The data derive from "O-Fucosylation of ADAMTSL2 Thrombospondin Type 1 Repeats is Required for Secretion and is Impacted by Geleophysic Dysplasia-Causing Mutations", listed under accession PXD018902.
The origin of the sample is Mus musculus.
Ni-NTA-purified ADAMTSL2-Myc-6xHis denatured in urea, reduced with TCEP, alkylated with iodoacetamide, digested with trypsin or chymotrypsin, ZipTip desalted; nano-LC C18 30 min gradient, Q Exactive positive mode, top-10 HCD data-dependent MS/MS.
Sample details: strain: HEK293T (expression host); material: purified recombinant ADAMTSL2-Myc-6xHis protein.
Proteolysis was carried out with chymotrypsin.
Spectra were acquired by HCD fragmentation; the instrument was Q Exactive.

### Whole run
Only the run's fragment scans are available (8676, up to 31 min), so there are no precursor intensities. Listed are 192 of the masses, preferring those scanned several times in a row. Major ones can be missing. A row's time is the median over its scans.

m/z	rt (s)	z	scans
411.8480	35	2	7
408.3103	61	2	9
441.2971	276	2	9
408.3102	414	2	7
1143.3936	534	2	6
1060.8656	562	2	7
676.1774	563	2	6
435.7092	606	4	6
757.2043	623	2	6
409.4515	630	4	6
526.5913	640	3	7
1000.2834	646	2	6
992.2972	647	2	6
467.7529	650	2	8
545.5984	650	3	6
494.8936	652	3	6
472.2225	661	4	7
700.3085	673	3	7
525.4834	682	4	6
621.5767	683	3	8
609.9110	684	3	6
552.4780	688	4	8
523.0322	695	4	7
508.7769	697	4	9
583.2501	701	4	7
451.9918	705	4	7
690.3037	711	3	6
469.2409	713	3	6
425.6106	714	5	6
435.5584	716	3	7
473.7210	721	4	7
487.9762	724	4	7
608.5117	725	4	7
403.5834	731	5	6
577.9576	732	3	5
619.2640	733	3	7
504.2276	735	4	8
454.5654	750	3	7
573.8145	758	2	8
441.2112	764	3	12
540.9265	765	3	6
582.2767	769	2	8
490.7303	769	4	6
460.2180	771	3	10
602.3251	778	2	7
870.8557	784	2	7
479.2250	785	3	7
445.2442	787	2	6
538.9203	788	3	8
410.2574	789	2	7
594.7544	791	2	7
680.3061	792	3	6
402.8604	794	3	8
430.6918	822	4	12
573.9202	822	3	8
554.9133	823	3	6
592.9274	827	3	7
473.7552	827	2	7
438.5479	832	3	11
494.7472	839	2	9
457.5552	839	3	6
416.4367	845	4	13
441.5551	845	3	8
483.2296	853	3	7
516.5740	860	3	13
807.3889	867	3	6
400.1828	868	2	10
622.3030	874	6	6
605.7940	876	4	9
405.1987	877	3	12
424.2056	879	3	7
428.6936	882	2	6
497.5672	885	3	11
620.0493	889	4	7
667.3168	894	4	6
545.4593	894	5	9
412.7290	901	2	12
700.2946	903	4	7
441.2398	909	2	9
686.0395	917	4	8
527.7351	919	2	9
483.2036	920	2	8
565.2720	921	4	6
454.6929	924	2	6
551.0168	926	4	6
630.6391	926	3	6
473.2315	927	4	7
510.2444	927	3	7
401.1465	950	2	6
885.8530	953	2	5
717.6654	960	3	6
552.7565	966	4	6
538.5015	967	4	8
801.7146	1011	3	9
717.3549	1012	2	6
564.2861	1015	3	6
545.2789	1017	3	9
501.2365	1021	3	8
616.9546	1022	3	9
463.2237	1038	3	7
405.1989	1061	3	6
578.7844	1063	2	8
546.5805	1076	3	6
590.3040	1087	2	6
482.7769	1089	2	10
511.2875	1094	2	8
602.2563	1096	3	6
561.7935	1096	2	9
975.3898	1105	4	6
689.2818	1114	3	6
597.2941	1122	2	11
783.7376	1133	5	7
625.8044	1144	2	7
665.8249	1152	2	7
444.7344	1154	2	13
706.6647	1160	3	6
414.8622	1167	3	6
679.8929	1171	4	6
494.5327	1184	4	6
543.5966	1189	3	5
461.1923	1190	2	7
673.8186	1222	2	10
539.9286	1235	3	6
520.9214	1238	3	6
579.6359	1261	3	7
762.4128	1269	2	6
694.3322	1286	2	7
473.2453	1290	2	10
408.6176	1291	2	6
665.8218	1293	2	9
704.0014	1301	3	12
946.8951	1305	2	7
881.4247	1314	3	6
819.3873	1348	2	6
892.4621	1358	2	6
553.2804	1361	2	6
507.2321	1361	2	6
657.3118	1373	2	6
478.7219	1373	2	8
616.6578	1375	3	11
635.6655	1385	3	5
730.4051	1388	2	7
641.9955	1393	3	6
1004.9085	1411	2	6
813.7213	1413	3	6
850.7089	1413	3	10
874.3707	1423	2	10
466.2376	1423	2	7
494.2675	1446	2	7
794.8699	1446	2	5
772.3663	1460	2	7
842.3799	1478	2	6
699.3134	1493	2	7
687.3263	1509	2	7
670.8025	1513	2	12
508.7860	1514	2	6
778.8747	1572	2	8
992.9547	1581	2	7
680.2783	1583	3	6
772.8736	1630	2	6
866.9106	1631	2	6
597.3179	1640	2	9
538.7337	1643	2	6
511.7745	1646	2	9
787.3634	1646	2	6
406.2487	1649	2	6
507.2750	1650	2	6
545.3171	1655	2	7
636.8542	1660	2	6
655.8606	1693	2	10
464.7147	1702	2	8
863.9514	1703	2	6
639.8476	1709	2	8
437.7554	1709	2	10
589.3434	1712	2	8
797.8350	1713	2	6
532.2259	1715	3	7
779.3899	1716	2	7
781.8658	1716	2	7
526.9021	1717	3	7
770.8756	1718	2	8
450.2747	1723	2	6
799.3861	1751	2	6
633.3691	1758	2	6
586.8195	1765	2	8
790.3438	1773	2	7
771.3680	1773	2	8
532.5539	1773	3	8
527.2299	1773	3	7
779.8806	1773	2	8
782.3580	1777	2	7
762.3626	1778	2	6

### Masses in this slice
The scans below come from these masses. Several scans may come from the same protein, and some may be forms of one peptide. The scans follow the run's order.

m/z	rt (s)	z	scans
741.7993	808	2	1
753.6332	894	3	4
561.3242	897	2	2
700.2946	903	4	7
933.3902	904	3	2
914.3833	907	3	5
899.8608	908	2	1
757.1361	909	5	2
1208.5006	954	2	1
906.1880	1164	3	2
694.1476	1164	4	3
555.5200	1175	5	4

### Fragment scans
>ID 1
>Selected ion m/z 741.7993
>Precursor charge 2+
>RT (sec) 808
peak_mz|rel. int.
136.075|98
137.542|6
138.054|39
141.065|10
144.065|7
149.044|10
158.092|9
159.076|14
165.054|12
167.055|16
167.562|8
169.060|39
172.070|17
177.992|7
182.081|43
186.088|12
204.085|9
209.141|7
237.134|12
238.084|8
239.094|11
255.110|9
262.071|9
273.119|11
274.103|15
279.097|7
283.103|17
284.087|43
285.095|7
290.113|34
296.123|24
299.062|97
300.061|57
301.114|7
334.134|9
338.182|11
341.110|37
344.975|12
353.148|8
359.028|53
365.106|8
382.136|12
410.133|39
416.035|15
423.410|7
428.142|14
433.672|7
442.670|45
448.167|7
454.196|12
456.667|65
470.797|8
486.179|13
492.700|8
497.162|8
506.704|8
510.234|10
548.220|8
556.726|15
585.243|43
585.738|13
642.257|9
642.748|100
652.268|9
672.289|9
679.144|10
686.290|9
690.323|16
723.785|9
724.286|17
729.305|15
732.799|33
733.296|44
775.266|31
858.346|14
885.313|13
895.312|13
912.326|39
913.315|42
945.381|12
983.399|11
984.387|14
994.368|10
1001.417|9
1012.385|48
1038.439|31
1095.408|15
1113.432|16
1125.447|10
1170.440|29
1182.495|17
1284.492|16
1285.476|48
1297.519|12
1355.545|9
Fragment matches: 136.075: Y immonium; 141.065: internal-TG-H2O; 158.092: a2; 159.076: internal-TG; 169.060: b2-NH3; 182.081: y1; 186.088: b2; 209.141: internal-HV-CO; 237.134: internal-HV; 273.119: a3; 279.097: y2-NH3; 283.103: b3-H2O; 284.087: b3-NH3; 296.123: y2; 301.114: b3; 338.182: internal-THV; 341.110: b4-NH3; 353.148: y3; 428.142: b5-NH3; 454.196: y4; 456.667: b9-H2O++; 486.179: internal-SC[+57.0215]TH; 556.726: b11-H2O++; 585.243: b12-H2O++; 585.738: b12-NH3++; 642.257: b13-H2O++; 642.748: b13-NH3++; 690.323: y6; 732.799: parent-H2O++; 733.296: parent-NH3++; 775.266: b8-H2O; 912.326: b9-H2O; 913.315: b9-NH3; 1012.385: b10-NH3; 1038.439: y9; 1113.432: b11-NH3; 1125.447: y10; 1170.440: b12-NH3; 1182.495: y11; 1284.492: b13-NH3; 1297.519: y12
Peptide matches:
1. QGDGSSC[+57.0215]THVTGNY (prob. 99%)
Protein: ADAMTS-like protein 2 (Adamtsl2, Q7TSK7)

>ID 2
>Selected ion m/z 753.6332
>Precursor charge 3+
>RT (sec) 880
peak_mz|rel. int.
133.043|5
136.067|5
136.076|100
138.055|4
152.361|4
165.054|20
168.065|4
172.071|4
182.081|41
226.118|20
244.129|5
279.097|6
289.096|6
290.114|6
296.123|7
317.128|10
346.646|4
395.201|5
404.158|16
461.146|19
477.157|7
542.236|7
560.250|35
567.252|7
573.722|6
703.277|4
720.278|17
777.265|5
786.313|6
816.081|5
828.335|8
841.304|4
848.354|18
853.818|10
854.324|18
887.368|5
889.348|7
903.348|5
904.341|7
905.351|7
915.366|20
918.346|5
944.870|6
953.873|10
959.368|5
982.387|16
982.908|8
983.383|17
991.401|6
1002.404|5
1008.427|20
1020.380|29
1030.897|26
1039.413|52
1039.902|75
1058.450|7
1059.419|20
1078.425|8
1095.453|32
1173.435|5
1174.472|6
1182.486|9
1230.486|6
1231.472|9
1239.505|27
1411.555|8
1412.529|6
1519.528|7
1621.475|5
Fragment matches: 133.043: C(cam) immonium; 136.076: Y immonium; 172.071: internal-GN; 182.081: y1; 226.118: b2-H2O; 244.129: b2; 279.097: y2-NH3; 289.096: internal-C[+57.0215]Q; 296.123: y2; 317.128: internal-C[+57.0215]GV; 395.201: internal-TH[+57.0215]V; 404.158: b3; 461.146: internal-C[+57.0215]QGD; 477.157: internal-C[+57.0215]GVC[+57.0215]; 542.236: b5-H2O; 560.250: b5; 573.722: b11-H2O++; 720.278: b6; 853.818: b15++; 854.324: b15++ M+1; 903.348: b16++; 905.351: b8; 944.870: b17-H2O++; 953.873: b17++; 982.387: b18++; 991.401: y8-NH3; 1008.427: y8; 1020.380: b9; 1030.897: b19-NH3++; 1039.413: b19++; 1078.425: y9-NH3; 1095.453: y9; 1182.486: y10; 1239.505: y11; 1411.555: y13
Peptide matches:
1. DKC[+57.0215]GVC[+57.0215]QGDGSSC[+57.0215]TH[+57.0215]VTGNY (prob. 75%)
Protein: ADAMTS-like protein 2 (Adamtsl2, Q7TSK7), if the peptide is right

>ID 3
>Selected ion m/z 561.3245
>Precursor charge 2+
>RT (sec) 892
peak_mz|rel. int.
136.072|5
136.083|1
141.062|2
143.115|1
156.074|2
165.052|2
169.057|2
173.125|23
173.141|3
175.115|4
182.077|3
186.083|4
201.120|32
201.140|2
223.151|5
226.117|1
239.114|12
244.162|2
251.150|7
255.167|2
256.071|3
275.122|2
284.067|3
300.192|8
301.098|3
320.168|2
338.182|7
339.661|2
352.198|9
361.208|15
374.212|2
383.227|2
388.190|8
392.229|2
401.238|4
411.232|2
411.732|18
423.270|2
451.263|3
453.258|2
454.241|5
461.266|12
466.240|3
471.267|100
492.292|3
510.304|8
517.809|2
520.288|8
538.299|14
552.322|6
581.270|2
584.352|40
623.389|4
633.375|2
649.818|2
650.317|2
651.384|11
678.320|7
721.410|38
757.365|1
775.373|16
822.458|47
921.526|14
Fragment matches: 226.117: internal-PAG; 239.114: internal-TH; 251.150: internal-HI; 300.192: b3; 338.182: internal-VTH; 352.198: internal-THI; 361.208: y7++; 374.212: y4; 383.227: b4-H2O; 401.238: b4; 411.732: y8++; 451.263: internal-LVTH; 454.241: y5-NH3; 461.266: y9++; 471.267: y5; 510.304: a5; 517.809: y10++; 520.288: b5-H2O; 538.299: b5; 552.322: parent-H2O++; 584.352: y6; 623.389: a6; 633.375: b6-H2O; 651.384: b6; 721.410: y7; 822.458: y8; 921.526: y9
Peptide matches:
1. SLVTHIPAGAR (prob. 99%)
Protein: ADAMTS-like protein 2 (Adamtsl2, Q7TSK7)

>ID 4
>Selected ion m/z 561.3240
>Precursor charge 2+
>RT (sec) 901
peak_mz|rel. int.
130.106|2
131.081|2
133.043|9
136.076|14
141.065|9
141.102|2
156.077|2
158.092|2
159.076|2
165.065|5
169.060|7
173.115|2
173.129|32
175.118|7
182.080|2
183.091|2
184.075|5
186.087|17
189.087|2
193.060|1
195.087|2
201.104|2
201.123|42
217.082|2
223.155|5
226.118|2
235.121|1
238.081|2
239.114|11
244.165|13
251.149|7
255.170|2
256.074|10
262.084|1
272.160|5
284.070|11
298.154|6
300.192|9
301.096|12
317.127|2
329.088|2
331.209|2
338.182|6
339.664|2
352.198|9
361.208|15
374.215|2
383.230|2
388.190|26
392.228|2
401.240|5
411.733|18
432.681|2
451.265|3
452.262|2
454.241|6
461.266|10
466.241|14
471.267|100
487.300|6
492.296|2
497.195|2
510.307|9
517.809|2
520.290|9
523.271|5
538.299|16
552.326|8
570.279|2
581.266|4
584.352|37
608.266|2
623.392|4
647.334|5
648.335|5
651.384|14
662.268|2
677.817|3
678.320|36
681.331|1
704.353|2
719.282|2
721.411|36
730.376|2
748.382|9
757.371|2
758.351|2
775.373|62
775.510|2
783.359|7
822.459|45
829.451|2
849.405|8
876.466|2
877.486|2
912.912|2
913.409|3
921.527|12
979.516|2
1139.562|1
Same precursor as scan 3 and at about the same time. Recurring here: scan 3's y6, y7, y7++, y8, y8++, y9, y9++ and y10++.
Fragment matches: 158.092: y1-NH3; 173.129: a2; 175.118: y1; 201.123: b2; 223.155: internal-HI-CO; 226.118: internal-PAG; 239.114: internal-TH; 251.149: internal-HI; 300.192: b3; 338.182: internal-VTH; 352.198: internal-THI; 361.208: y7++; 374.215: y4; 383.230: b4-H2O; 401.240: b4; 411.733: y8++; 451.265: internal-LVTH; 452.262: y9-H2O++; 454.241: y5-NH3; 461.266: y9++; 471.267: y5; 510.307: a5; 517.809: y10++; 520.290: b5-H2O; 538.299: b5; 584.352: y6; 623.392: a6; 651.384: b6; 721.411: y7; 822.459: y8; 921.527: y9
Peptide matches:
1. SLVTHIPAGAR (prob. 99%)
Protein: ADAMTS-like protein 2 (Adamtsl2, Q7TSK7)

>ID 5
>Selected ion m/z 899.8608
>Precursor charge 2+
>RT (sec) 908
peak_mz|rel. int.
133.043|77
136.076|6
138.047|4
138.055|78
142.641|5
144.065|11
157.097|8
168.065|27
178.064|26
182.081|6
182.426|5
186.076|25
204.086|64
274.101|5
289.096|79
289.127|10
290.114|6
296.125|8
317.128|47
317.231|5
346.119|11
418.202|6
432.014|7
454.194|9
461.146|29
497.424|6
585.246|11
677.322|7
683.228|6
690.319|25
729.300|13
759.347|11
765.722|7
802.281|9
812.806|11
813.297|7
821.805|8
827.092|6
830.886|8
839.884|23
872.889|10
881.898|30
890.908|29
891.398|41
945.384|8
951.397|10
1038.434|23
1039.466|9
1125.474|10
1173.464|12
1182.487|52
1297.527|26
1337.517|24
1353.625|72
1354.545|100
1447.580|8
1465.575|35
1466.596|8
Relative to scan 1, the neutral mass is about 316.12 Da heavier. Recurring here: scan 1's y1, y2, y4, y6, y9, y11 and y12.
Fragment matches: 133.043: C(cam) immonium; 136.076: Y immonium; 157.097: b2; 182.081: y1; 296.125: y2; 317.128: b3; 346.119: internal-C[+57.0215]QG; 454.194: y4; 461.146: internal-C[+57.0215]QGD; 690.319: y6; 812.806: y15-H2O++; 813.297: y15-NH3++; 821.805: y15++; 951.397: y8; 1038.434: y9; 1125.474: y10; 1182.487: y11; 1297.527: y12; 1337.517: y13-NH3; 1354.545: y13; 1465.575: y14-NH3
Peptide matches:
1. GVC[+57.0215]QGDGSSC[+57.0215]THVTGNY (prob. 99%)
Protein: ADAMTS-like protein 2 (Adamtsl2, Q7TSK7)

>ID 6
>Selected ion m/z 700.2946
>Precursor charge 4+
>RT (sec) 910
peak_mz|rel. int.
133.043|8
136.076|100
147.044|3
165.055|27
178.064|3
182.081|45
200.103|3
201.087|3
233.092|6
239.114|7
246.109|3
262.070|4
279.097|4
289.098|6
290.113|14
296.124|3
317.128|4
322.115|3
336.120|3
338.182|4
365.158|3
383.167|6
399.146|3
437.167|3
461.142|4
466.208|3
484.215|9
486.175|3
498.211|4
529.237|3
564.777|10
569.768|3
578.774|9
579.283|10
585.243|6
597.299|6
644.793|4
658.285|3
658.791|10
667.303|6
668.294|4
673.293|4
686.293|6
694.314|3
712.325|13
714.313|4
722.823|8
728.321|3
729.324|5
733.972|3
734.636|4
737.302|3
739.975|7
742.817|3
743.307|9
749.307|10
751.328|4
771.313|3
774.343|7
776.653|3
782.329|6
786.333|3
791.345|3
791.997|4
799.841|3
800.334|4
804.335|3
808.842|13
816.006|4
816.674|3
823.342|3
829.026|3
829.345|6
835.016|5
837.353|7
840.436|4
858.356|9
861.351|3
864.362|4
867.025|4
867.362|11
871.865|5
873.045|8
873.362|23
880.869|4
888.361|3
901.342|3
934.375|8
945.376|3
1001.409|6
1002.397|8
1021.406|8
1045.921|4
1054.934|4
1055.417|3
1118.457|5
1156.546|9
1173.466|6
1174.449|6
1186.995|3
Against scan 5, this peptide measures about 999.44 Da heavier. The peaks in common include scan 5's y1 and y2. Shifted by that mass: scan 5's b2 to 1156.546 (b10 here).
Fragment matches: 133.043: C(cam) immonium; 136.076: Y immonium; 182.081: y1; 239.114: internal-TH; 246.109: b2; 279.097: y2-NH3; 289.098: internal-C[+57.0215]Q; 296.124: y2; 317.128: internal-C[+57.0215]GV; 336.120: y3-NH3; 338.182: internal-THV; 365.158: b3-H2O; 383.167: b3; 399.146: internal-C[+57.0215]TH; 437.167: y4-NH3; 461.142: internal-C[+57.0215]QGD; 466.208: b4-H2O; 484.215: b4; 486.175: internal-SC[+57.0215]TH; 498.211: internal-C[+57.0215]THV; 529.237: b9++; 569.768: b10-H2O++; 578.774: b10++; 579.283: b5-H2O; 597.299: b5; 658.791: b11++; 673.293: y6-NH3; 694.314: b6-H2O; 712.325: b6; 714.313: b12-NH3++; 722.823: b12++; 742.817: b13-NH3++; 749.307: b20+++; 751.328: b13++; 774.343: y7-NH3; 782.329: b21+++; 799.841: b14-H2O++; 800.334: b14-NH3++; 808.842: b14++; 816.006: b22+++; 835.016: b23+++; 837.353: b15++; 871.865: b16-H2O++; 880.869: b16++; 934.375: y8-NH3; 1021.406: y9-NH3; 1045.921: b19-H2O++; 1054.934: b19++; 1156.546: b10
Peptide matches:
1. [+57.0215]-STHTLDKC[+57.0215]GVC[+57.0215]QGDGSSC[+57.0215]THVTGNY (prob. 65%)
2. STH[+57.0215]TLDKC[+57.0215]GVC[+57.0215]QGDGSSC[+57.0215]THVTGNY (prob. 10%)
Protein: ADAMTS-like protein 2 (Adamtsl2, Q7TSK7), if the peptide is right

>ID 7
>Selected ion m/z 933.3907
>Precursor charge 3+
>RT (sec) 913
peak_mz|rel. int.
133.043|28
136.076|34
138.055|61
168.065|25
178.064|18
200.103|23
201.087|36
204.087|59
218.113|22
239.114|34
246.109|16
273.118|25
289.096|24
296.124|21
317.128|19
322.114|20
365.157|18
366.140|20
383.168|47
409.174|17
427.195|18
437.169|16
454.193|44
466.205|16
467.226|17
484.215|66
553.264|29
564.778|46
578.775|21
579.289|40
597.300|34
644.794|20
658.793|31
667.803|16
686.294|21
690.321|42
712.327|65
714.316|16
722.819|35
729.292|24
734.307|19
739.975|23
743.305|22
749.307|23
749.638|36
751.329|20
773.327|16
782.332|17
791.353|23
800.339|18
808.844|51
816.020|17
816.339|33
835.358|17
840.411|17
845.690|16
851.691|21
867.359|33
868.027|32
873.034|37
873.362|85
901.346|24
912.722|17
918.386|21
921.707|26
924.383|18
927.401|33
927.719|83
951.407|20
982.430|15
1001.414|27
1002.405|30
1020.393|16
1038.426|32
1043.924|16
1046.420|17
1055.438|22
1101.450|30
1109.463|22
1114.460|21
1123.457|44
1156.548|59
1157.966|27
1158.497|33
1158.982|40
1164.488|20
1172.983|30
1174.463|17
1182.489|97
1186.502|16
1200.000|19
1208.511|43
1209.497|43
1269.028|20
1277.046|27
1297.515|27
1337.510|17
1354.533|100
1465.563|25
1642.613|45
Fragment matches: 133.043: C(cam) immonium; 136.076: Y immonium; 218.113: a2; 239.114: internal-TH; 246.109: b2; 273.118: internal-TGN; 289.096: internal-C[+57.0215]Q; 296.124: y2; 317.128: internal-C[+57.0215]GV; 365.157: b3-H2O; 383.168: b3; 437.169: y4-NH3; 454.193: y4; 466.205: b4-H2O; 467.226: internal-HTLD; 484.215: b4; 553.264: y5; 578.775: b10++; 579.289: b5-H2O; 597.300: b5; 658.793: b11++; 690.321: y6; 712.327: b6; 714.316: b12-NH3++; 722.819: b12++; 751.329: b13++; 800.339: b14-NH3++; 808.844: b14++; 840.411: b7; 851.691: y23+++; 924.383: b17++; 927.719: parent-NH3+++; 951.407: y8; 982.430: b8-H2O; 1038.426: y9; 1043.924: y19++; 1046.420: b19-NH3++; 1101.450: y20++; 1114.460: b20-H2O++; 1123.457: b20++; 1156.548: b10; 1157.966: y21++; 1164.488: y11-H2O; 1172.983: b21++; 1182.489: y11; 1200.000: y22-NH3++; 1208.511: y22++; 1277.046: y23++; 1297.515: y12; 1337.510: y13-NH3; 1354.533: y13; 1465.563: y14-NH3; 1642.613: y15
Peptide matches:
1. [+57.0215]-STHTLDKC[+57.0215]GVC[+57.0215]QGDGSSC[+57.0215]THVTGNY (prob. 50%)
2. STH[+57.0215]TLDKC[+57.0215]GVC[+57.0215]QGDGSSC[+57.0215]THVTGNY (prob. 20%)
Protein: ADAMTS-like protein 2 (Adamtsl2, Q7TSK7), if the peptide is right

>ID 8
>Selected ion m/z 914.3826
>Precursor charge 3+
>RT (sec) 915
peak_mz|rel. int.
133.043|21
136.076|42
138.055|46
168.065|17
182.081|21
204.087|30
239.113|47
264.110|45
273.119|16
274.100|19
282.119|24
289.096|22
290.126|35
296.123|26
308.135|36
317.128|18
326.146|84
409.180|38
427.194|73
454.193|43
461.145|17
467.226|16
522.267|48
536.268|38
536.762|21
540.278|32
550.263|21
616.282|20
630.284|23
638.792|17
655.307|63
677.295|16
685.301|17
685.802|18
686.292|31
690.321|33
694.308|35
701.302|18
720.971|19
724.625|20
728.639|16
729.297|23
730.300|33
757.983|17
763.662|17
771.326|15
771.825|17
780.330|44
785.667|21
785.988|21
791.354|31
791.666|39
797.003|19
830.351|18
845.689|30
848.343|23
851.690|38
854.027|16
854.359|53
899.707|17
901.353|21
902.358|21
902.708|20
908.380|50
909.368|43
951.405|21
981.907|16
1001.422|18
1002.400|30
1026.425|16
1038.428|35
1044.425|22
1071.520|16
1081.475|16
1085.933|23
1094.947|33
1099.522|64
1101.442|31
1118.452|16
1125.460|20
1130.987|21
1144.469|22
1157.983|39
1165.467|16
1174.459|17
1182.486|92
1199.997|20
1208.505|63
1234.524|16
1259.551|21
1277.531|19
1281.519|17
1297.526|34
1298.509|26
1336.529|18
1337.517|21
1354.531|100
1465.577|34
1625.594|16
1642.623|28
Compared with scan 5, this peptide measures about 942.42 Da heavier. Recurring here: scan 5's y4, y6, y8, y9, y10, y11, y12 and y13. Shifted by that mass: that scan's b2 to 1099.522 (b10 here), b3 to 1259.551 (b11 here).
Fragment matches: 133.043: C(cam) immonium; 136.076: Y immonium; 182.081: y1; 239.113: internal-TH; 273.119: internal-TGN; 289.096: internal-C[+57.0215]Q; 296.123: y2; 308.135: b3-H2O; 317.128: internal-C[+57.0215]GV; 326.146: b3; 409.180: b4-H2O; 427.194: b4; 454.193: y4; 461.145: internal-C[+57.0215]QGD; 467.226: internal-HTLD; 522.267: b5-H2O; 540.278: b5; 550.263: b10++; 630.284: b11++; 655.307: b6; 685.301: b12-H2O++; 685.802: b12-NH3++; 690.321: y6; 694.308: b12++; 771.326: b14-H2O++; 771.825: b14-NH3++; 780.330: b14++; 851.690: y23+++; 908.380: parent-H2O+++; 951.405: y8; 1026.425: b19++; 1038.428: y9; 1071.520: a10; 1085.933: b20-H2O++; 1094.947: b20++; 1099.522: b10; 1101.442: y20++; 1125.460: y10; 1144.469: b21++; 1157.983: y21++; 1165.467: y11-NH3; 1182.486: y11; 1199.997: y22-NH3++; 1208.505: y22++; 1259.551: b11; 1297.526: y12; 1336.529: y13-H2O; 1337.517: y13-NH3; 1354.531: y13; 1465.577: y14-NH3; 1625.594: y15-NH3; 1642.623: y15
Peptide matches:
1. STHTLDKC[+57.0215]GVC[+57.0215]QGDGSSC[+57.0215]THVTGNY (prob. 99%)
Protein: ADAMTS-like protein 2 (Adamtsl2, Q7TSK7)

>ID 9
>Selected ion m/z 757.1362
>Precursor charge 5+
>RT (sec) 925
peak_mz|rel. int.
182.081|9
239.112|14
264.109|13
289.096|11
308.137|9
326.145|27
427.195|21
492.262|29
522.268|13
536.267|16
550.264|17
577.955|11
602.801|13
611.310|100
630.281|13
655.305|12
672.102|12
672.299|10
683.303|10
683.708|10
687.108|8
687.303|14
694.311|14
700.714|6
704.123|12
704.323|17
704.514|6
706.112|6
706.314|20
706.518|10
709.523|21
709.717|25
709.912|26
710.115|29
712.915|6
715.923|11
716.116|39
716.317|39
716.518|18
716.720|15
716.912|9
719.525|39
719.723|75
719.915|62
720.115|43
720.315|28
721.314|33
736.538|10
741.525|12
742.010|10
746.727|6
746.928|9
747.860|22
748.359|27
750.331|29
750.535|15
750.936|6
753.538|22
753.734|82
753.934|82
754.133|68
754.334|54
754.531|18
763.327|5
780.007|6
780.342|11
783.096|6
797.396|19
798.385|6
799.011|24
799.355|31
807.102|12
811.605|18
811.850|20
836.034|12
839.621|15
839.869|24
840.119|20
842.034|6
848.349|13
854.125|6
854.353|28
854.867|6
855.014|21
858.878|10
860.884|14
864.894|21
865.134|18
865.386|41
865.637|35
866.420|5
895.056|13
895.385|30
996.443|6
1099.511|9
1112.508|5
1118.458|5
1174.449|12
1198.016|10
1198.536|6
Relative to scan 8, the neutral mass is about 1040.52 Da heavier. The peaks in common include scan 8's b4, b6, b10, b10++, b11++, b12++, b14++ and y1. Moved by the same mass, divided by the ion's charge: that scan's y23+++ to 1198.536 (y32+++ here).
Fragment matches: 182.081: y1; 308.137: b3-H2O; 326.145: b3; 427.195: b4; 522.268: b5-H2O; 550.264: b10++; 602.801: y10-NH3++; 611.310: y10++; 630.281: b11++; 655.305: b6; 694.311: b12++; 719.525: y32^5; 719.723: y32^5 M+1; 747.860: y13++; 748.359: y13++ M+1; 753.538: parent-H2O^5; 753.734: parent-NH3^5; 753.934: parent-NH3^5 M+1; 754.133: parent-NH3^5 M+2; 754.334: parent-NH3^5 M+3; 763.327: b21+++; 780.007: y21+++; 780.342: b14++; 797.396: y14++; 799.011: y22+++; 854.353: b24+++; 895.056: y24+++; 895.385: y24+++ M+1; 996.443: y17++; 1099.511: b10; 1198.016: y22++; 1198.536: y32+++
Peptide matches:
1. STHTLDKC[+57.0215]GVC[+57.0215]QGDGSSC[+57.0215]THVTGN[+0.9840]YRKGNNHLGY (prob. 80%)
Protein: ADAMTS-like protein 2 (Adamtsl2, Q7TSK7), if the peptide is right

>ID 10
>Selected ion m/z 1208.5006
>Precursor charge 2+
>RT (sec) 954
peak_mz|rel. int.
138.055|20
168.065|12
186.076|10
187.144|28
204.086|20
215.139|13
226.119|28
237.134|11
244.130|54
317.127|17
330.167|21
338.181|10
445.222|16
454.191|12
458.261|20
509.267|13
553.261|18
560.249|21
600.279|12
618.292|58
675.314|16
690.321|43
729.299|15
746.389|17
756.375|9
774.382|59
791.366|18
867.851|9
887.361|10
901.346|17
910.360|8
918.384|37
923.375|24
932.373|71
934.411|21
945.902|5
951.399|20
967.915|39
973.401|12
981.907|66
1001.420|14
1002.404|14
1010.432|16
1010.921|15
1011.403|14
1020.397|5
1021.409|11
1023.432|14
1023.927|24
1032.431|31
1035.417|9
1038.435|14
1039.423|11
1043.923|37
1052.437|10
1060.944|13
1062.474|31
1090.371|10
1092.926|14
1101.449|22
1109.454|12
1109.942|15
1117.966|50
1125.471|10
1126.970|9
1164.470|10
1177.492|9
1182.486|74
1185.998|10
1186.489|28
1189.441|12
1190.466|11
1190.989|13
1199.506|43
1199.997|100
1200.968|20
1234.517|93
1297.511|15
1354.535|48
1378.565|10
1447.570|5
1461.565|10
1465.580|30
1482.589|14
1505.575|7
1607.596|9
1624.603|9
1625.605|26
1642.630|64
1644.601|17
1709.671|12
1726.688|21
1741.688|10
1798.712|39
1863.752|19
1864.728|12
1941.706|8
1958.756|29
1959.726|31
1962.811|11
Relative to scan 8, the neutral mass is about 325.14 Da lighter. The peaks in common include that scan's y6, y8, y9, y10, y11, y12, y13 and y15. Shifted by that mass, divided by the ion's charge: scan 8's b5 to 215.139 (b2 here), b6 to 330.167 (b3 here), b10 to 774.382 (b7 here), b11 to 934.411 (b8 here), b20++ to 932.373 (b17++ here).
Fragment matches: 187.144: a2; 215.139: b2; 237.134: internal-HV; 244.130: internal-DK; 317.127: internal-C[+57.0215]GV; 330.167: b3; 338.181: internal-THV; 445.222: internal-KC[+57.0215]GV; 454.191: y4; 458.261: b4; 553.261: y5; 600.279: b5-H2O; 618.292: b5; 675.314: b6; 690.321: y6; 746.389: a7; 756.375: b7-H2O; 774.382: b7; 791.366: y7; 923.375: b17-H2O++; 932.373: b17++; 934.411: b8; 951.399: y8; 973.401: b18-NH3++; 981.907: b18++; 1021.409: y9-NH3; 1023.432: b19-H2O++; 1023.927: b19-NH3++; 1032.431: b19++; 1035.417: y19-NH3++; 1038.435: y9; 1043.923: y19++; 1052.437: b20-NH3++; 1060.944: b20++; 1062.474: b9; 1092.926: y20-NH3++; 1109.454: b21-NH3++; 1117.966: b21++; 1125.471: y10; 1164.470: y11-H2O; 1182.486: y11; 1199.506: parent-H2O++; 1199.997: parent-NH3++; 1234.517: b11; 1297.511: y12; 1354.535: y13; 1378.565: b13; 1482.589: y14; 1624.603: y15-H2O; 1642.630: y15; 1709.671: b16-NH3; 1726.688: b16; 1741.688: y16; 1798.712: y17; 1863.752: b17; 1941.706: y18-NH3; 1958.756: y18; 1962.811: b18
Peptide matches:
1. TLDKC[+57.0215]GVC[+57.0215]QGDGSSC[+57.0215]THVTGNY (prob. 99%)
Protein: ADAMTS-like protein 2 (Adamtsl2, Q7TSK7)

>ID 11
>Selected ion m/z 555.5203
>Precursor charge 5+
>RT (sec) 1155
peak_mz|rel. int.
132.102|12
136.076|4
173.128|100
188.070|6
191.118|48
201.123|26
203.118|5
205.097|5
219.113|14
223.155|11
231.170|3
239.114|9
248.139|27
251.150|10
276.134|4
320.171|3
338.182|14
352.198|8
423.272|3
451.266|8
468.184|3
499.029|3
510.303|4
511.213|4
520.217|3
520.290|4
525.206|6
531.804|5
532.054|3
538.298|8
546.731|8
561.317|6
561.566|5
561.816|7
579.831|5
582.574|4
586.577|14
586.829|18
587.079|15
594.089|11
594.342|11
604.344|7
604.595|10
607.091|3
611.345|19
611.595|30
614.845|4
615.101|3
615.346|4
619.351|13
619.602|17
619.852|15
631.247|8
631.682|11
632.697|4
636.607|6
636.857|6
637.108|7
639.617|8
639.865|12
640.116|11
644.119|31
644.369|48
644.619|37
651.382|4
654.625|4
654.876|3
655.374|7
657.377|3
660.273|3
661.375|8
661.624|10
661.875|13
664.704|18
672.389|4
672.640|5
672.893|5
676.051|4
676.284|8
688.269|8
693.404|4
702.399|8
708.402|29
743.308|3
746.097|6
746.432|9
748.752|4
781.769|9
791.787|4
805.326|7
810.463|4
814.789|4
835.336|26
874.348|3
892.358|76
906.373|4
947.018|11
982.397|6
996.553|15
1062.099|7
Fragment matches: 132.102: y1; 173.128: a2; 201.123: b2; 231.170: y2; 510.303: a5; 520.290: b5-H2O; 538.298: b5; 651.382: b6; 676.051: y18+++; 708.402: y19+++; 746.097: y20+++; 746.432: y20+++ M+1; 791.787: y21+++; 1062.099: y19++
Peptide matches:
1. SLVTHIPAGARDIQIVERKK[+57.0215]SADVL (prob. 10%)
2. SLVTHIPAGARDIQIVERK[+57.0215]KSADVL (prob. 10%)
3. SLVTHIPAGARD[+57.0215]IQIVERKKSADVL (prob. 10%)
Protein: ADAMTS-like protein 2 (Adamtsl2, Q7TSK7), if the peptide is right

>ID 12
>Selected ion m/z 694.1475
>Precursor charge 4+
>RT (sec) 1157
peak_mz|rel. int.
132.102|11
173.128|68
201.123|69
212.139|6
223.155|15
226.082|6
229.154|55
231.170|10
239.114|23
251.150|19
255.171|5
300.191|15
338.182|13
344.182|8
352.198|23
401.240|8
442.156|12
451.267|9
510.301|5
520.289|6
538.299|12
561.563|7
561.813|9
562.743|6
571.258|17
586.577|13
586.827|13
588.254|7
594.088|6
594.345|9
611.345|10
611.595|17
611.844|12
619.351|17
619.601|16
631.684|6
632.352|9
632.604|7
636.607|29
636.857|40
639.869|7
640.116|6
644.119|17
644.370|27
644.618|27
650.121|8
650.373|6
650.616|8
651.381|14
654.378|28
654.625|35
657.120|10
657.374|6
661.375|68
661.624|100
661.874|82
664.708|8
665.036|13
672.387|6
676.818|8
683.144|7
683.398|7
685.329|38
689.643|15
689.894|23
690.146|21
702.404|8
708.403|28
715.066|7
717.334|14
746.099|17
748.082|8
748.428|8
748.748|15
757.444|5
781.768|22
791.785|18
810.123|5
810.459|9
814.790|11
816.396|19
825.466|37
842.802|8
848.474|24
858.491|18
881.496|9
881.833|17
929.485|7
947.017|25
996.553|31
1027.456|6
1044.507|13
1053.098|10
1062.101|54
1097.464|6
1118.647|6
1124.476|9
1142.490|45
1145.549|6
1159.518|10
Fragment matches: 132.102: y1; 173.128: a2; 201.123: b2; 231.170: y2; 300.191: b3; 338.182: internal-VTH; 352.198: internal-THI; 401.240: b4; 451.267: internal-LVTH; 510.301: a5; 520.289: b5-H2O; 538.299: b5; 619.351: y22++++; 619.601: y22++++ M+1; 644.119: y23++++; 644.370: y23++++ M+1; 644.618: y23++++ M+2; 651.381: b6; 657.374: b13-H2O++; 672.387: y24++++; 689.643: parent-H2O++++; 689.894: parent-NH3++++; 690.146: parent-NH3++++ M+1; 708.403: y19+++; 746.099: y20+++; 748.428: b7; 757.444: b20+++; 791.785: y21+++; 825.466: y22+++; 848.474: b23+++; 858.491: y23+++; 881.496: b24+++; 881.833: b24+++ M+1; 1053.098: y19-H2O++; 1062.101: y19++; 1118.647: y20++
Peptide matches:
1. SLVTHIPAGARDIQIVERK[+57.0215]KSADVL (prob. 20%)
2. SLVTHIPAGARDIQIVERKK[+57.0215]SADVL (prob. 10%)
3. SLVTHIPAGARD[+57.0215]IQIVERKKSADVL (prob. 5%)
Protein: ADAMTS-like protein 2 (Adamtsl2, Q7TSK7), if the peptide is right

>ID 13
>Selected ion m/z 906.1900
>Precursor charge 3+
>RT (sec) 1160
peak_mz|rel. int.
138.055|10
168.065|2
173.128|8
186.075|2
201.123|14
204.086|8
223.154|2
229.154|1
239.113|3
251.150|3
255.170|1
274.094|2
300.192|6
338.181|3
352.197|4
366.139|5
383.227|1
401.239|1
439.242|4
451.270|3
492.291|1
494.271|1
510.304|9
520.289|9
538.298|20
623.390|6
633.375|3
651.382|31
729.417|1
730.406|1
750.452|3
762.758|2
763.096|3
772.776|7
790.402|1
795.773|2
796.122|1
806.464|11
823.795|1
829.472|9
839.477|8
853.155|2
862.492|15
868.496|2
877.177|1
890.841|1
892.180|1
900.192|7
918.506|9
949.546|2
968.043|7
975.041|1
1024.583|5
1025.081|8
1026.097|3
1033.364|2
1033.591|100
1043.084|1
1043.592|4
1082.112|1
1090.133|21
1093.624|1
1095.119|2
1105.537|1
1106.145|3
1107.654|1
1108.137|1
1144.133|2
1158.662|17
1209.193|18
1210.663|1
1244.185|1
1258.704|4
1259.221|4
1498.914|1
Compared with scan 3, the neutral mass is about 1594.91 Da heavier. Shared peaks include that scan's b3, b4, b5 and b6. Shifted by that mass, divided by the ion's charge: that scan's y7++ to 1158.662 (y21++ here), y8++ to 1209.193 (y22++ here).
Fragment matches: 173.128: a2; 201.123: b2; 223.154: internal-HI-CO; 239.113: internal-TH; 251.150: internal-HI; 300.192: b3; 338.181: internal-VTH; 352.197: internal-THI; 383.227: b4-H2O; 401.239: b4; 451.270: internal-LVTH; 510.304: a5; 520.289: b5-H2O; 538.298: b5; 623.390: a6; 633.375: b6-H2O; 651.382: b6; 730.406: b14++; 806.464: y22+++; 839.477: y23+++; 877.177: y24+++; 900.192: parent-H2O+++; 949.546: y17++; 1024.583: y19-H2O++; 1025.081: y19-NH3++; 1033.591: y19++; 1090.133: y20++; 1158.662: y21++; 1209.193: y22++
Peptide matches:
1. SLVTHIPAGARDIQIVERKKSADVL (prob. 90%)
Protein: ADAMTS-like protein 2 (Adamtsl2, Q7TSK7)

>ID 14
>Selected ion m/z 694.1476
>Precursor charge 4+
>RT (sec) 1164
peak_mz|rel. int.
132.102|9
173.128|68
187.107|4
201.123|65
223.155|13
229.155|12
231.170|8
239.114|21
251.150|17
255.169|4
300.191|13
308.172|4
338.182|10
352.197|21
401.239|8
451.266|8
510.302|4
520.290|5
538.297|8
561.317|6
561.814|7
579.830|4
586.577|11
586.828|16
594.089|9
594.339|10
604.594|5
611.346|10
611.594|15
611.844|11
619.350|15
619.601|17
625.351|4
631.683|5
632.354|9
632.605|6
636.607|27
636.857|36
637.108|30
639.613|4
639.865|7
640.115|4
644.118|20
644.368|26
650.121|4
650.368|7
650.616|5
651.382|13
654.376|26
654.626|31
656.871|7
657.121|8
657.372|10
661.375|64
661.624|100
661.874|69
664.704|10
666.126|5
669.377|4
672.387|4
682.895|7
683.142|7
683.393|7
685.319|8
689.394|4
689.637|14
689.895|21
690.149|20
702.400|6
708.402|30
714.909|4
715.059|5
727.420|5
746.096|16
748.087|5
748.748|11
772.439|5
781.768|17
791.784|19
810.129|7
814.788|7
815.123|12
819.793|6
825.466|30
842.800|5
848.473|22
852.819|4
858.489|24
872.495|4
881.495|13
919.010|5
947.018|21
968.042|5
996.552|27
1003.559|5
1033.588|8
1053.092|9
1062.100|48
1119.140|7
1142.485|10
Fragment matches: 132.102: y1; 173.128: a2; 201.123: b2; 231.170: y2; 300.191: b3; 308.172: y6-NH3++; 338.182: internal-VTH; 352.197: internal-THI; 401.239: b4; 451.266: internal-LVTH; 510.302: a5; 520.290: b5-H2O; 538.297: b5; 619.350: y22++++; 619.601: y22++++ M+1; 644.118: y23++++; 644.368: y23++++ M+1; 651.382: b6; 657.372: b13-H2O++; 672.387: y24++++; 689.637: parent-H2O++++; 689.895: parent-NH3++++; 690.149: parent-NH3++++ M+1; 708.402: y19+++; 746.096: y20+++; 791.784: y21+++; 810.129: b22+++; 825.466: y22+++; 848.473: b23+++; 858.489: y23+++; 881.495: b24+++; 1053.092: y19-H2O++; 1062.100: y19++
Peptide matches:
1. SLVTHIPAGARDIQIVERK[+57.0215]KSADVL (prob. 15%)
2. SLVTHIPAGARDIQIVERKK[+57.0215]SADVL (prob. 10%)
3. SLVTHIPAGARD[+57.0215]IQIVERKKSADVL (prob. 5%)
Protein: ADAMTS-like protein 2 (Adamtsl2, Q7TSK7), if the peptide is right

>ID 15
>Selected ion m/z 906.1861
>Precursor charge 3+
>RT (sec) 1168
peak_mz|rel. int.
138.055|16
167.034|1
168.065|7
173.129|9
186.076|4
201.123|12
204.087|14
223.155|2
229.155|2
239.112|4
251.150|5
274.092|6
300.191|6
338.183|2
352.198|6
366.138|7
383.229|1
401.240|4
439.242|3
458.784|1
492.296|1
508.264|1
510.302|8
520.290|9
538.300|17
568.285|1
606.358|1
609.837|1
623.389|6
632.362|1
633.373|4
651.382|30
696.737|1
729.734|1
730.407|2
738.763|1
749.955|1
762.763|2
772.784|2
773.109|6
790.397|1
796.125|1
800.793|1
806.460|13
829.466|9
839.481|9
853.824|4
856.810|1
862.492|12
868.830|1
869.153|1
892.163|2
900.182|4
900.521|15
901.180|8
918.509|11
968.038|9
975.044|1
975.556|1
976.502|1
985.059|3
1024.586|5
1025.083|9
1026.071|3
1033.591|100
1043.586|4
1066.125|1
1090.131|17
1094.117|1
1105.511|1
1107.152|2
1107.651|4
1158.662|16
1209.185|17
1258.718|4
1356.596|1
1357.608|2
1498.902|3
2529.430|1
Same precursor as scan 13 and at about the same time. The peaks in common include that scan's b6, b14++, y19++, y20++, y21++, y22++, y22+++ and y23+++.
Fragment matches: 173.129: a2; 201.123: b2; 223.155: internal-HI-CO; 239.112: internal-TH; 251.150: internal-HI; 300.191: b3; 338.183: internal-VTH; 352.198: internal-THI; 383.229: b4-H2O; 401.240: b4; 458.784: y8++; 510.302: a5; 520.290: b5-H2O; 538.300: b5; 568.285: internal-PAGARD; 609.837: b12++; 623.389: a6; 632.362: y6; 633.373: b6-H2O; 651.382: b6; 730.407: b14++; 749.955: y13++; 806.460: y22+++; 839.481: y23+++; 900.182: parent-H2O+++; 900.521: parent-NH3+++; 985.059: y18++; 1024.586: y19-H2O++; 1025.083: y19-NH3++; 1033.591: y19++; 1090.131: y20++; 1107.152: b20++; 1107.651: b20++ M+1; 1158.662: y21++; 1209.185: y22++; 1258.718: y23++; 1498.902: y13
Peptide matches:
1. SLVTHIPAGARDIQIVERKKSADVL (prob. 90%)
Protein: ADAMTS-like protein 2 (Adamtsl2, Q7TSK7)

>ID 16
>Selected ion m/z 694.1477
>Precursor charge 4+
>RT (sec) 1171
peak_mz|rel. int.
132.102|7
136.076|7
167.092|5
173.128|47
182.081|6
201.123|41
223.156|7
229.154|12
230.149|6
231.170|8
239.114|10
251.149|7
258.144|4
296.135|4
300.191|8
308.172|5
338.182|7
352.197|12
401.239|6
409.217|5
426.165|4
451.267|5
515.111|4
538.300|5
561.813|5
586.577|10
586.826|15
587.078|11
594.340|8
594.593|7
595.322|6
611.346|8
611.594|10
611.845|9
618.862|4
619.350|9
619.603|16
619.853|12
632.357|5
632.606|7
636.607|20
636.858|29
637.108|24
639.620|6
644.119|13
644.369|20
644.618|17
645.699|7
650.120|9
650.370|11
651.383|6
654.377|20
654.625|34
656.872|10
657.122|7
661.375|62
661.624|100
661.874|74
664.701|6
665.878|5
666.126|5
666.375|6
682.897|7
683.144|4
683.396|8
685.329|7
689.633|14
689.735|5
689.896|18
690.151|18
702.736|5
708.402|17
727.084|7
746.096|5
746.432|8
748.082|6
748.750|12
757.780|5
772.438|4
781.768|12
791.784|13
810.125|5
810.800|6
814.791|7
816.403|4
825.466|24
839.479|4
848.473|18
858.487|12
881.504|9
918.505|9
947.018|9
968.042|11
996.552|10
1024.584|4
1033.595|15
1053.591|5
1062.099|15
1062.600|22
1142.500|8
Fragment matches: no ion series assigned
Peptide matches: unassigned

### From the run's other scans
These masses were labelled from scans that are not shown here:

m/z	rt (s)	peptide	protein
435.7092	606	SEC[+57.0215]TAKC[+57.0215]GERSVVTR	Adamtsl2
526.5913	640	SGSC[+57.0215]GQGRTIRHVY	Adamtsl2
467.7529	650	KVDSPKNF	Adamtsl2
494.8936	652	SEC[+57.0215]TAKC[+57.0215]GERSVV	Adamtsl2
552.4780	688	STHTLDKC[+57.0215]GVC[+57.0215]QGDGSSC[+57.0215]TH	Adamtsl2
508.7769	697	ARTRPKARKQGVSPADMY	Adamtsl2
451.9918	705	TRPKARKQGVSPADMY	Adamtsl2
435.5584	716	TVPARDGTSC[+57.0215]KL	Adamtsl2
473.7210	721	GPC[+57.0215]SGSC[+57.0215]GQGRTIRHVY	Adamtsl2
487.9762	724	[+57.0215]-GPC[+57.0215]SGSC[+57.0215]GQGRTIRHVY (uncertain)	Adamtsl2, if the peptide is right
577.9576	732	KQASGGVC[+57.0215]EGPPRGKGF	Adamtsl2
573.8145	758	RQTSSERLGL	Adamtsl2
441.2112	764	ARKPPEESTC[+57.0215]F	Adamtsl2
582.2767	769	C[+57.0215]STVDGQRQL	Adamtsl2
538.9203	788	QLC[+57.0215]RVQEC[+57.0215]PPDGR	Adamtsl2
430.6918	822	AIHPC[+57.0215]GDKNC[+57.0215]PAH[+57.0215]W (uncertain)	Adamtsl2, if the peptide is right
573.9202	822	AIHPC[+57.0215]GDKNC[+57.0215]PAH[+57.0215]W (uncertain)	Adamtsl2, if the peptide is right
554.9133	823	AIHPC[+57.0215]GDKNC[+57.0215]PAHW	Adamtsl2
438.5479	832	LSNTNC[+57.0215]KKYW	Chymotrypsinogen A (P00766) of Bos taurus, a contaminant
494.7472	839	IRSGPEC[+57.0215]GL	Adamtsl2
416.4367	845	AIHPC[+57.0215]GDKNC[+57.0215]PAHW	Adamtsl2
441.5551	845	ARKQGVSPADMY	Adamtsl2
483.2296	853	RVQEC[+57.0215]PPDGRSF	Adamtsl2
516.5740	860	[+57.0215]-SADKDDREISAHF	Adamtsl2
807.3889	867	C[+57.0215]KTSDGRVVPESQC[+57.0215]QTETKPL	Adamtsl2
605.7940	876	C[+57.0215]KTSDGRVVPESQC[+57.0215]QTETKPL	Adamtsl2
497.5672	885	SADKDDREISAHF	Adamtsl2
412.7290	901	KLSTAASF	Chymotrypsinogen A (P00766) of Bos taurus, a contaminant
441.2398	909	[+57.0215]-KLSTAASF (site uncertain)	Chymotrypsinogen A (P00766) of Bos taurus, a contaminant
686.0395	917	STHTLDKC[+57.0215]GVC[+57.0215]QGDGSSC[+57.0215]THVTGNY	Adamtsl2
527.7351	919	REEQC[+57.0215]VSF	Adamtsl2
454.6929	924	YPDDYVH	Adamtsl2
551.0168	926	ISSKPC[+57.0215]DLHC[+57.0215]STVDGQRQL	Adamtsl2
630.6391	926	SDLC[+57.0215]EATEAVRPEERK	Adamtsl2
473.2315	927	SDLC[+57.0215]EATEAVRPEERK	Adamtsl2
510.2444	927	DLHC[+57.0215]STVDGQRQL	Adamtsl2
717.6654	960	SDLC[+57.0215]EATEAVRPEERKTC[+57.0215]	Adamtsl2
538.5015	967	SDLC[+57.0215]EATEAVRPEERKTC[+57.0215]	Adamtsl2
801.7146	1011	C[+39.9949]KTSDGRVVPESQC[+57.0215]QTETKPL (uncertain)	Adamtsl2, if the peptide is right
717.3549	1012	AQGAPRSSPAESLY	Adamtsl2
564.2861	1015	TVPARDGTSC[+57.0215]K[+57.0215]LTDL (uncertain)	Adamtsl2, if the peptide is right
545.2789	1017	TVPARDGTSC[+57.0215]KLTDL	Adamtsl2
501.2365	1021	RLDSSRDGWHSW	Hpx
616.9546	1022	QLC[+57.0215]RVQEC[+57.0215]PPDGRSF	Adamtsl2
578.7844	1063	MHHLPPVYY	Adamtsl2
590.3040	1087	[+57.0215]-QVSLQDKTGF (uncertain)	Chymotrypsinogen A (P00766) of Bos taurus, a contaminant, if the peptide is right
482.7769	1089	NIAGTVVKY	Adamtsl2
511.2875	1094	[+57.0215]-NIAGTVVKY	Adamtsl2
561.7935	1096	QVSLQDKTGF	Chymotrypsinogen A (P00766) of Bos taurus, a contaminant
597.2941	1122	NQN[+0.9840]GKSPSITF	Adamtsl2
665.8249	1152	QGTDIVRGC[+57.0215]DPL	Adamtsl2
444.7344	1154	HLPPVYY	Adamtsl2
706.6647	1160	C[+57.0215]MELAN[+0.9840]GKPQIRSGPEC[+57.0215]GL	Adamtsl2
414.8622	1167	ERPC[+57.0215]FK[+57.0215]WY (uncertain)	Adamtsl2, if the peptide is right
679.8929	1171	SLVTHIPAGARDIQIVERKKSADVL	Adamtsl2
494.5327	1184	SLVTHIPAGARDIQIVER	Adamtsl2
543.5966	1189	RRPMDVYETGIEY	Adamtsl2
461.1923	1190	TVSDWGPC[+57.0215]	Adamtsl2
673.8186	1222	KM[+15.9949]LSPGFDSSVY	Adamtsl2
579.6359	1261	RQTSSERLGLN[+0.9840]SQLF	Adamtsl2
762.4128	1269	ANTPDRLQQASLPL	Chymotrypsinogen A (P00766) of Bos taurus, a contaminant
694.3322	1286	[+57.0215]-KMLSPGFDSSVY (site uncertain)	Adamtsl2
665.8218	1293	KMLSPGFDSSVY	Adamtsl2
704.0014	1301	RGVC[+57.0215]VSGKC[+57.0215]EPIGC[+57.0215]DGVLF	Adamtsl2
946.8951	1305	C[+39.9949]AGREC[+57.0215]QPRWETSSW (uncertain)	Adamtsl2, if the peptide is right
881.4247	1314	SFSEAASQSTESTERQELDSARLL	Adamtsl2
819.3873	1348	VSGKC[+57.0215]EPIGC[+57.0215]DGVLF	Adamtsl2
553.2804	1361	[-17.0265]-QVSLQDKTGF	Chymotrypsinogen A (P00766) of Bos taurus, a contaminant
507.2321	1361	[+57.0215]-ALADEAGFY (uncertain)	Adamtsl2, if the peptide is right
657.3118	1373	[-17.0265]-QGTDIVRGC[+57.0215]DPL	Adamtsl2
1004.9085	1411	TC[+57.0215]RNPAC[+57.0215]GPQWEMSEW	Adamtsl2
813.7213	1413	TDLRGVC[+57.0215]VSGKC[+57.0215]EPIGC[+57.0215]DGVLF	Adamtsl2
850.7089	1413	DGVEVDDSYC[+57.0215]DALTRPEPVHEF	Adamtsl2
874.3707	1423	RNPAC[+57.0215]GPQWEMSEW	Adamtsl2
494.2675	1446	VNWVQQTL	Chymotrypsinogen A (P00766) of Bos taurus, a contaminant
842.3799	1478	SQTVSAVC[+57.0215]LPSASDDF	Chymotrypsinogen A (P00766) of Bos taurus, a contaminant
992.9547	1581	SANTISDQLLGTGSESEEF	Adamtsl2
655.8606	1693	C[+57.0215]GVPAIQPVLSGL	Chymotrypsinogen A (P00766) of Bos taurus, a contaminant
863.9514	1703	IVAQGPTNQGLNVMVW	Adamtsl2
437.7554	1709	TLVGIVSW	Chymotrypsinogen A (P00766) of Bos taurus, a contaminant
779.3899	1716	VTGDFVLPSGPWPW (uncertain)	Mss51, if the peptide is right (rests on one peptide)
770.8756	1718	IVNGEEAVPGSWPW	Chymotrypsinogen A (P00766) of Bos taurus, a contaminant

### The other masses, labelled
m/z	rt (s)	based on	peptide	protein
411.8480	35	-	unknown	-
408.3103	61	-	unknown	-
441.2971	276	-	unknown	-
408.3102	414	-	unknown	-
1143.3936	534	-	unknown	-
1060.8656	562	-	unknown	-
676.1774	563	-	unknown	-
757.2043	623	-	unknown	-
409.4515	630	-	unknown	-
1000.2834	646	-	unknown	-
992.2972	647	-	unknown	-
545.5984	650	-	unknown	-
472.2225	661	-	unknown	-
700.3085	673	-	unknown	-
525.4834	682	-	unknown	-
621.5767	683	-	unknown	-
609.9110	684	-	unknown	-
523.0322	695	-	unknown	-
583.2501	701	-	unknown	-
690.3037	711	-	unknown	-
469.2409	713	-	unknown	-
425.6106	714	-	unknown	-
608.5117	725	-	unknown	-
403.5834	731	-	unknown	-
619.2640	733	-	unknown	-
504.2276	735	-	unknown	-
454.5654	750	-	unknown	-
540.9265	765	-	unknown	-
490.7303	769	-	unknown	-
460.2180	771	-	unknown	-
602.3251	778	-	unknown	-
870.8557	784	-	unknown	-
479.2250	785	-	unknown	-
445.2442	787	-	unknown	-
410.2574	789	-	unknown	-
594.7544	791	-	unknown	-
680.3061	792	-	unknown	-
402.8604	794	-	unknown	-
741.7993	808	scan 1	QGDGSSC[+57.0215]THVTGNY	Adamtsl2
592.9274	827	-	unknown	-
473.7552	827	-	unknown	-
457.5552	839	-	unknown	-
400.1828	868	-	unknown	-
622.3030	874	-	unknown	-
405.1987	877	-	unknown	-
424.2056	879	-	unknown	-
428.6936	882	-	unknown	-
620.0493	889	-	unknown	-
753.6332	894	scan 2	DKC[+57.0215]GVC[+57.0215]QGDGSSC[+57.0215]TH[+57.0215]VTGNY (uncertain)	Adamtsl2, if the peptide is right
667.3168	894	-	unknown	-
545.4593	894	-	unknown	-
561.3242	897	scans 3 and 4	SLVTHIPAGAR	Adamtsl2
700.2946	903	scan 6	[+57.0215]-STHTLDKC[+57.0215]GVC[+57.0215]QGDGSSC[+57.0215]THVTGNY (uncertain)	Adamtsl2, if the peptide is right
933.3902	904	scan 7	[+57.0215]-STHTLDKC[+57.0215]GVC[+57.0215]QGDGSSC[+57.0215]THVTGNY (only a guess)	Adamtsl2, if the peptide is right
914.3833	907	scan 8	STHTLDKC[+57.0215]GVC[+57.0215]QGDGSSC[+57.0215]THVTGNY	Adamtsl2
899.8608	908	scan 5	GVC[+57.0215]QGDGSSC[+57.0215]THVTGNY	Adamtsl2
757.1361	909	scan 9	STHTLDKC[+57.0215]GVC[+57.0215]QGDGSSC[+57.0215]THVTGN[+0.9840]YRKGNNHLGY (uncertain)	Adamtsl2, if the peptide is right
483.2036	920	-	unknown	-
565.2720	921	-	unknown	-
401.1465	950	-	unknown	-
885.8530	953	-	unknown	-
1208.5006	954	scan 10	TLDKC[+57.0215]GVC[+57.0215]QGDGSSC[+57.0215]THVTGNY	Adamtsl2
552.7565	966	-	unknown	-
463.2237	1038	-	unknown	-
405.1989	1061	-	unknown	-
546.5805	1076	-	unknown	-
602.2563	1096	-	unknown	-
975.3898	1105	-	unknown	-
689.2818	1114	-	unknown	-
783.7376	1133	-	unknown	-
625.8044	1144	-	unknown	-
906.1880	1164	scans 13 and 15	SLVTHIPAGARDIQIVERKKSADVL	Adamtsl2
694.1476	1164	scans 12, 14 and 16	SLVTHIPAGARDIQIVERK[+57.0215]KSADVL (only a guess)	Adamtsl2, if the peptide is right
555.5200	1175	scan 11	SLVTHIPAGARDIQIVERKK[+57.0215]SADVL (only a guess)	Adamtsl2, if the peptide is right
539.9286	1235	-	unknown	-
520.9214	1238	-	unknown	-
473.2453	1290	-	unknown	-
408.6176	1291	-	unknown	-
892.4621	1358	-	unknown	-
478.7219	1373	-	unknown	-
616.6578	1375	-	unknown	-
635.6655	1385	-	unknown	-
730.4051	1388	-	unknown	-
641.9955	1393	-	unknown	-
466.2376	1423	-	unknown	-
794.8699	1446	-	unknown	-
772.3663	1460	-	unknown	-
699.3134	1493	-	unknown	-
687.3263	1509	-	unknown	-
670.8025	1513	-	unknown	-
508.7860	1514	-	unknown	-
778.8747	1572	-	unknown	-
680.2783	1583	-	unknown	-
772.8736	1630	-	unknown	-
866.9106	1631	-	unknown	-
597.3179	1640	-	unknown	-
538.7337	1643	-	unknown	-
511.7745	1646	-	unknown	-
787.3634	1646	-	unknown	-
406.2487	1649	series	probably an ethoxylated polymer, one of a series 44.026 Da apart in neutral mass	-
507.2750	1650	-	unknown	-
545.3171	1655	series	probably an ethoxylated polymer, one of a series 44.026 Da apart in neutral mass	-
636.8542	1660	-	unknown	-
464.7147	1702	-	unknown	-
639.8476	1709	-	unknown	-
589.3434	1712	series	probably an ethoxylated polymer, one of a series 44.026 Da apart in neutral mass	-
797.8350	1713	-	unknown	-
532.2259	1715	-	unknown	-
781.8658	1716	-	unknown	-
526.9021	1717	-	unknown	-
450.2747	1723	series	probably an ethoxylated polymer, one of a series 44.026 Da apart in neutral mass	-
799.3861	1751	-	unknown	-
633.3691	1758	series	probably an ethoxylated polymer, one of a series 44.026 Da apart in neutral mass	-
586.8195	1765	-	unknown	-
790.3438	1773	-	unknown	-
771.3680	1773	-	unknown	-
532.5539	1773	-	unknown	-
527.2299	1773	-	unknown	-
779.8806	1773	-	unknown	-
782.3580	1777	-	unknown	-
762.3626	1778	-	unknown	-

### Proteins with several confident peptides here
- Scans 1, 3, 4, 5, 8, 10, 13 and 15: 6 peptides of ADAMTS-like protein 2 (Adamtsl2, Q7TSK7). These scans cover residues 196-220 and 230-254 of its 957 residues. Scans 2, 6, 7, 9, 11, 12 and 14 may belong here too.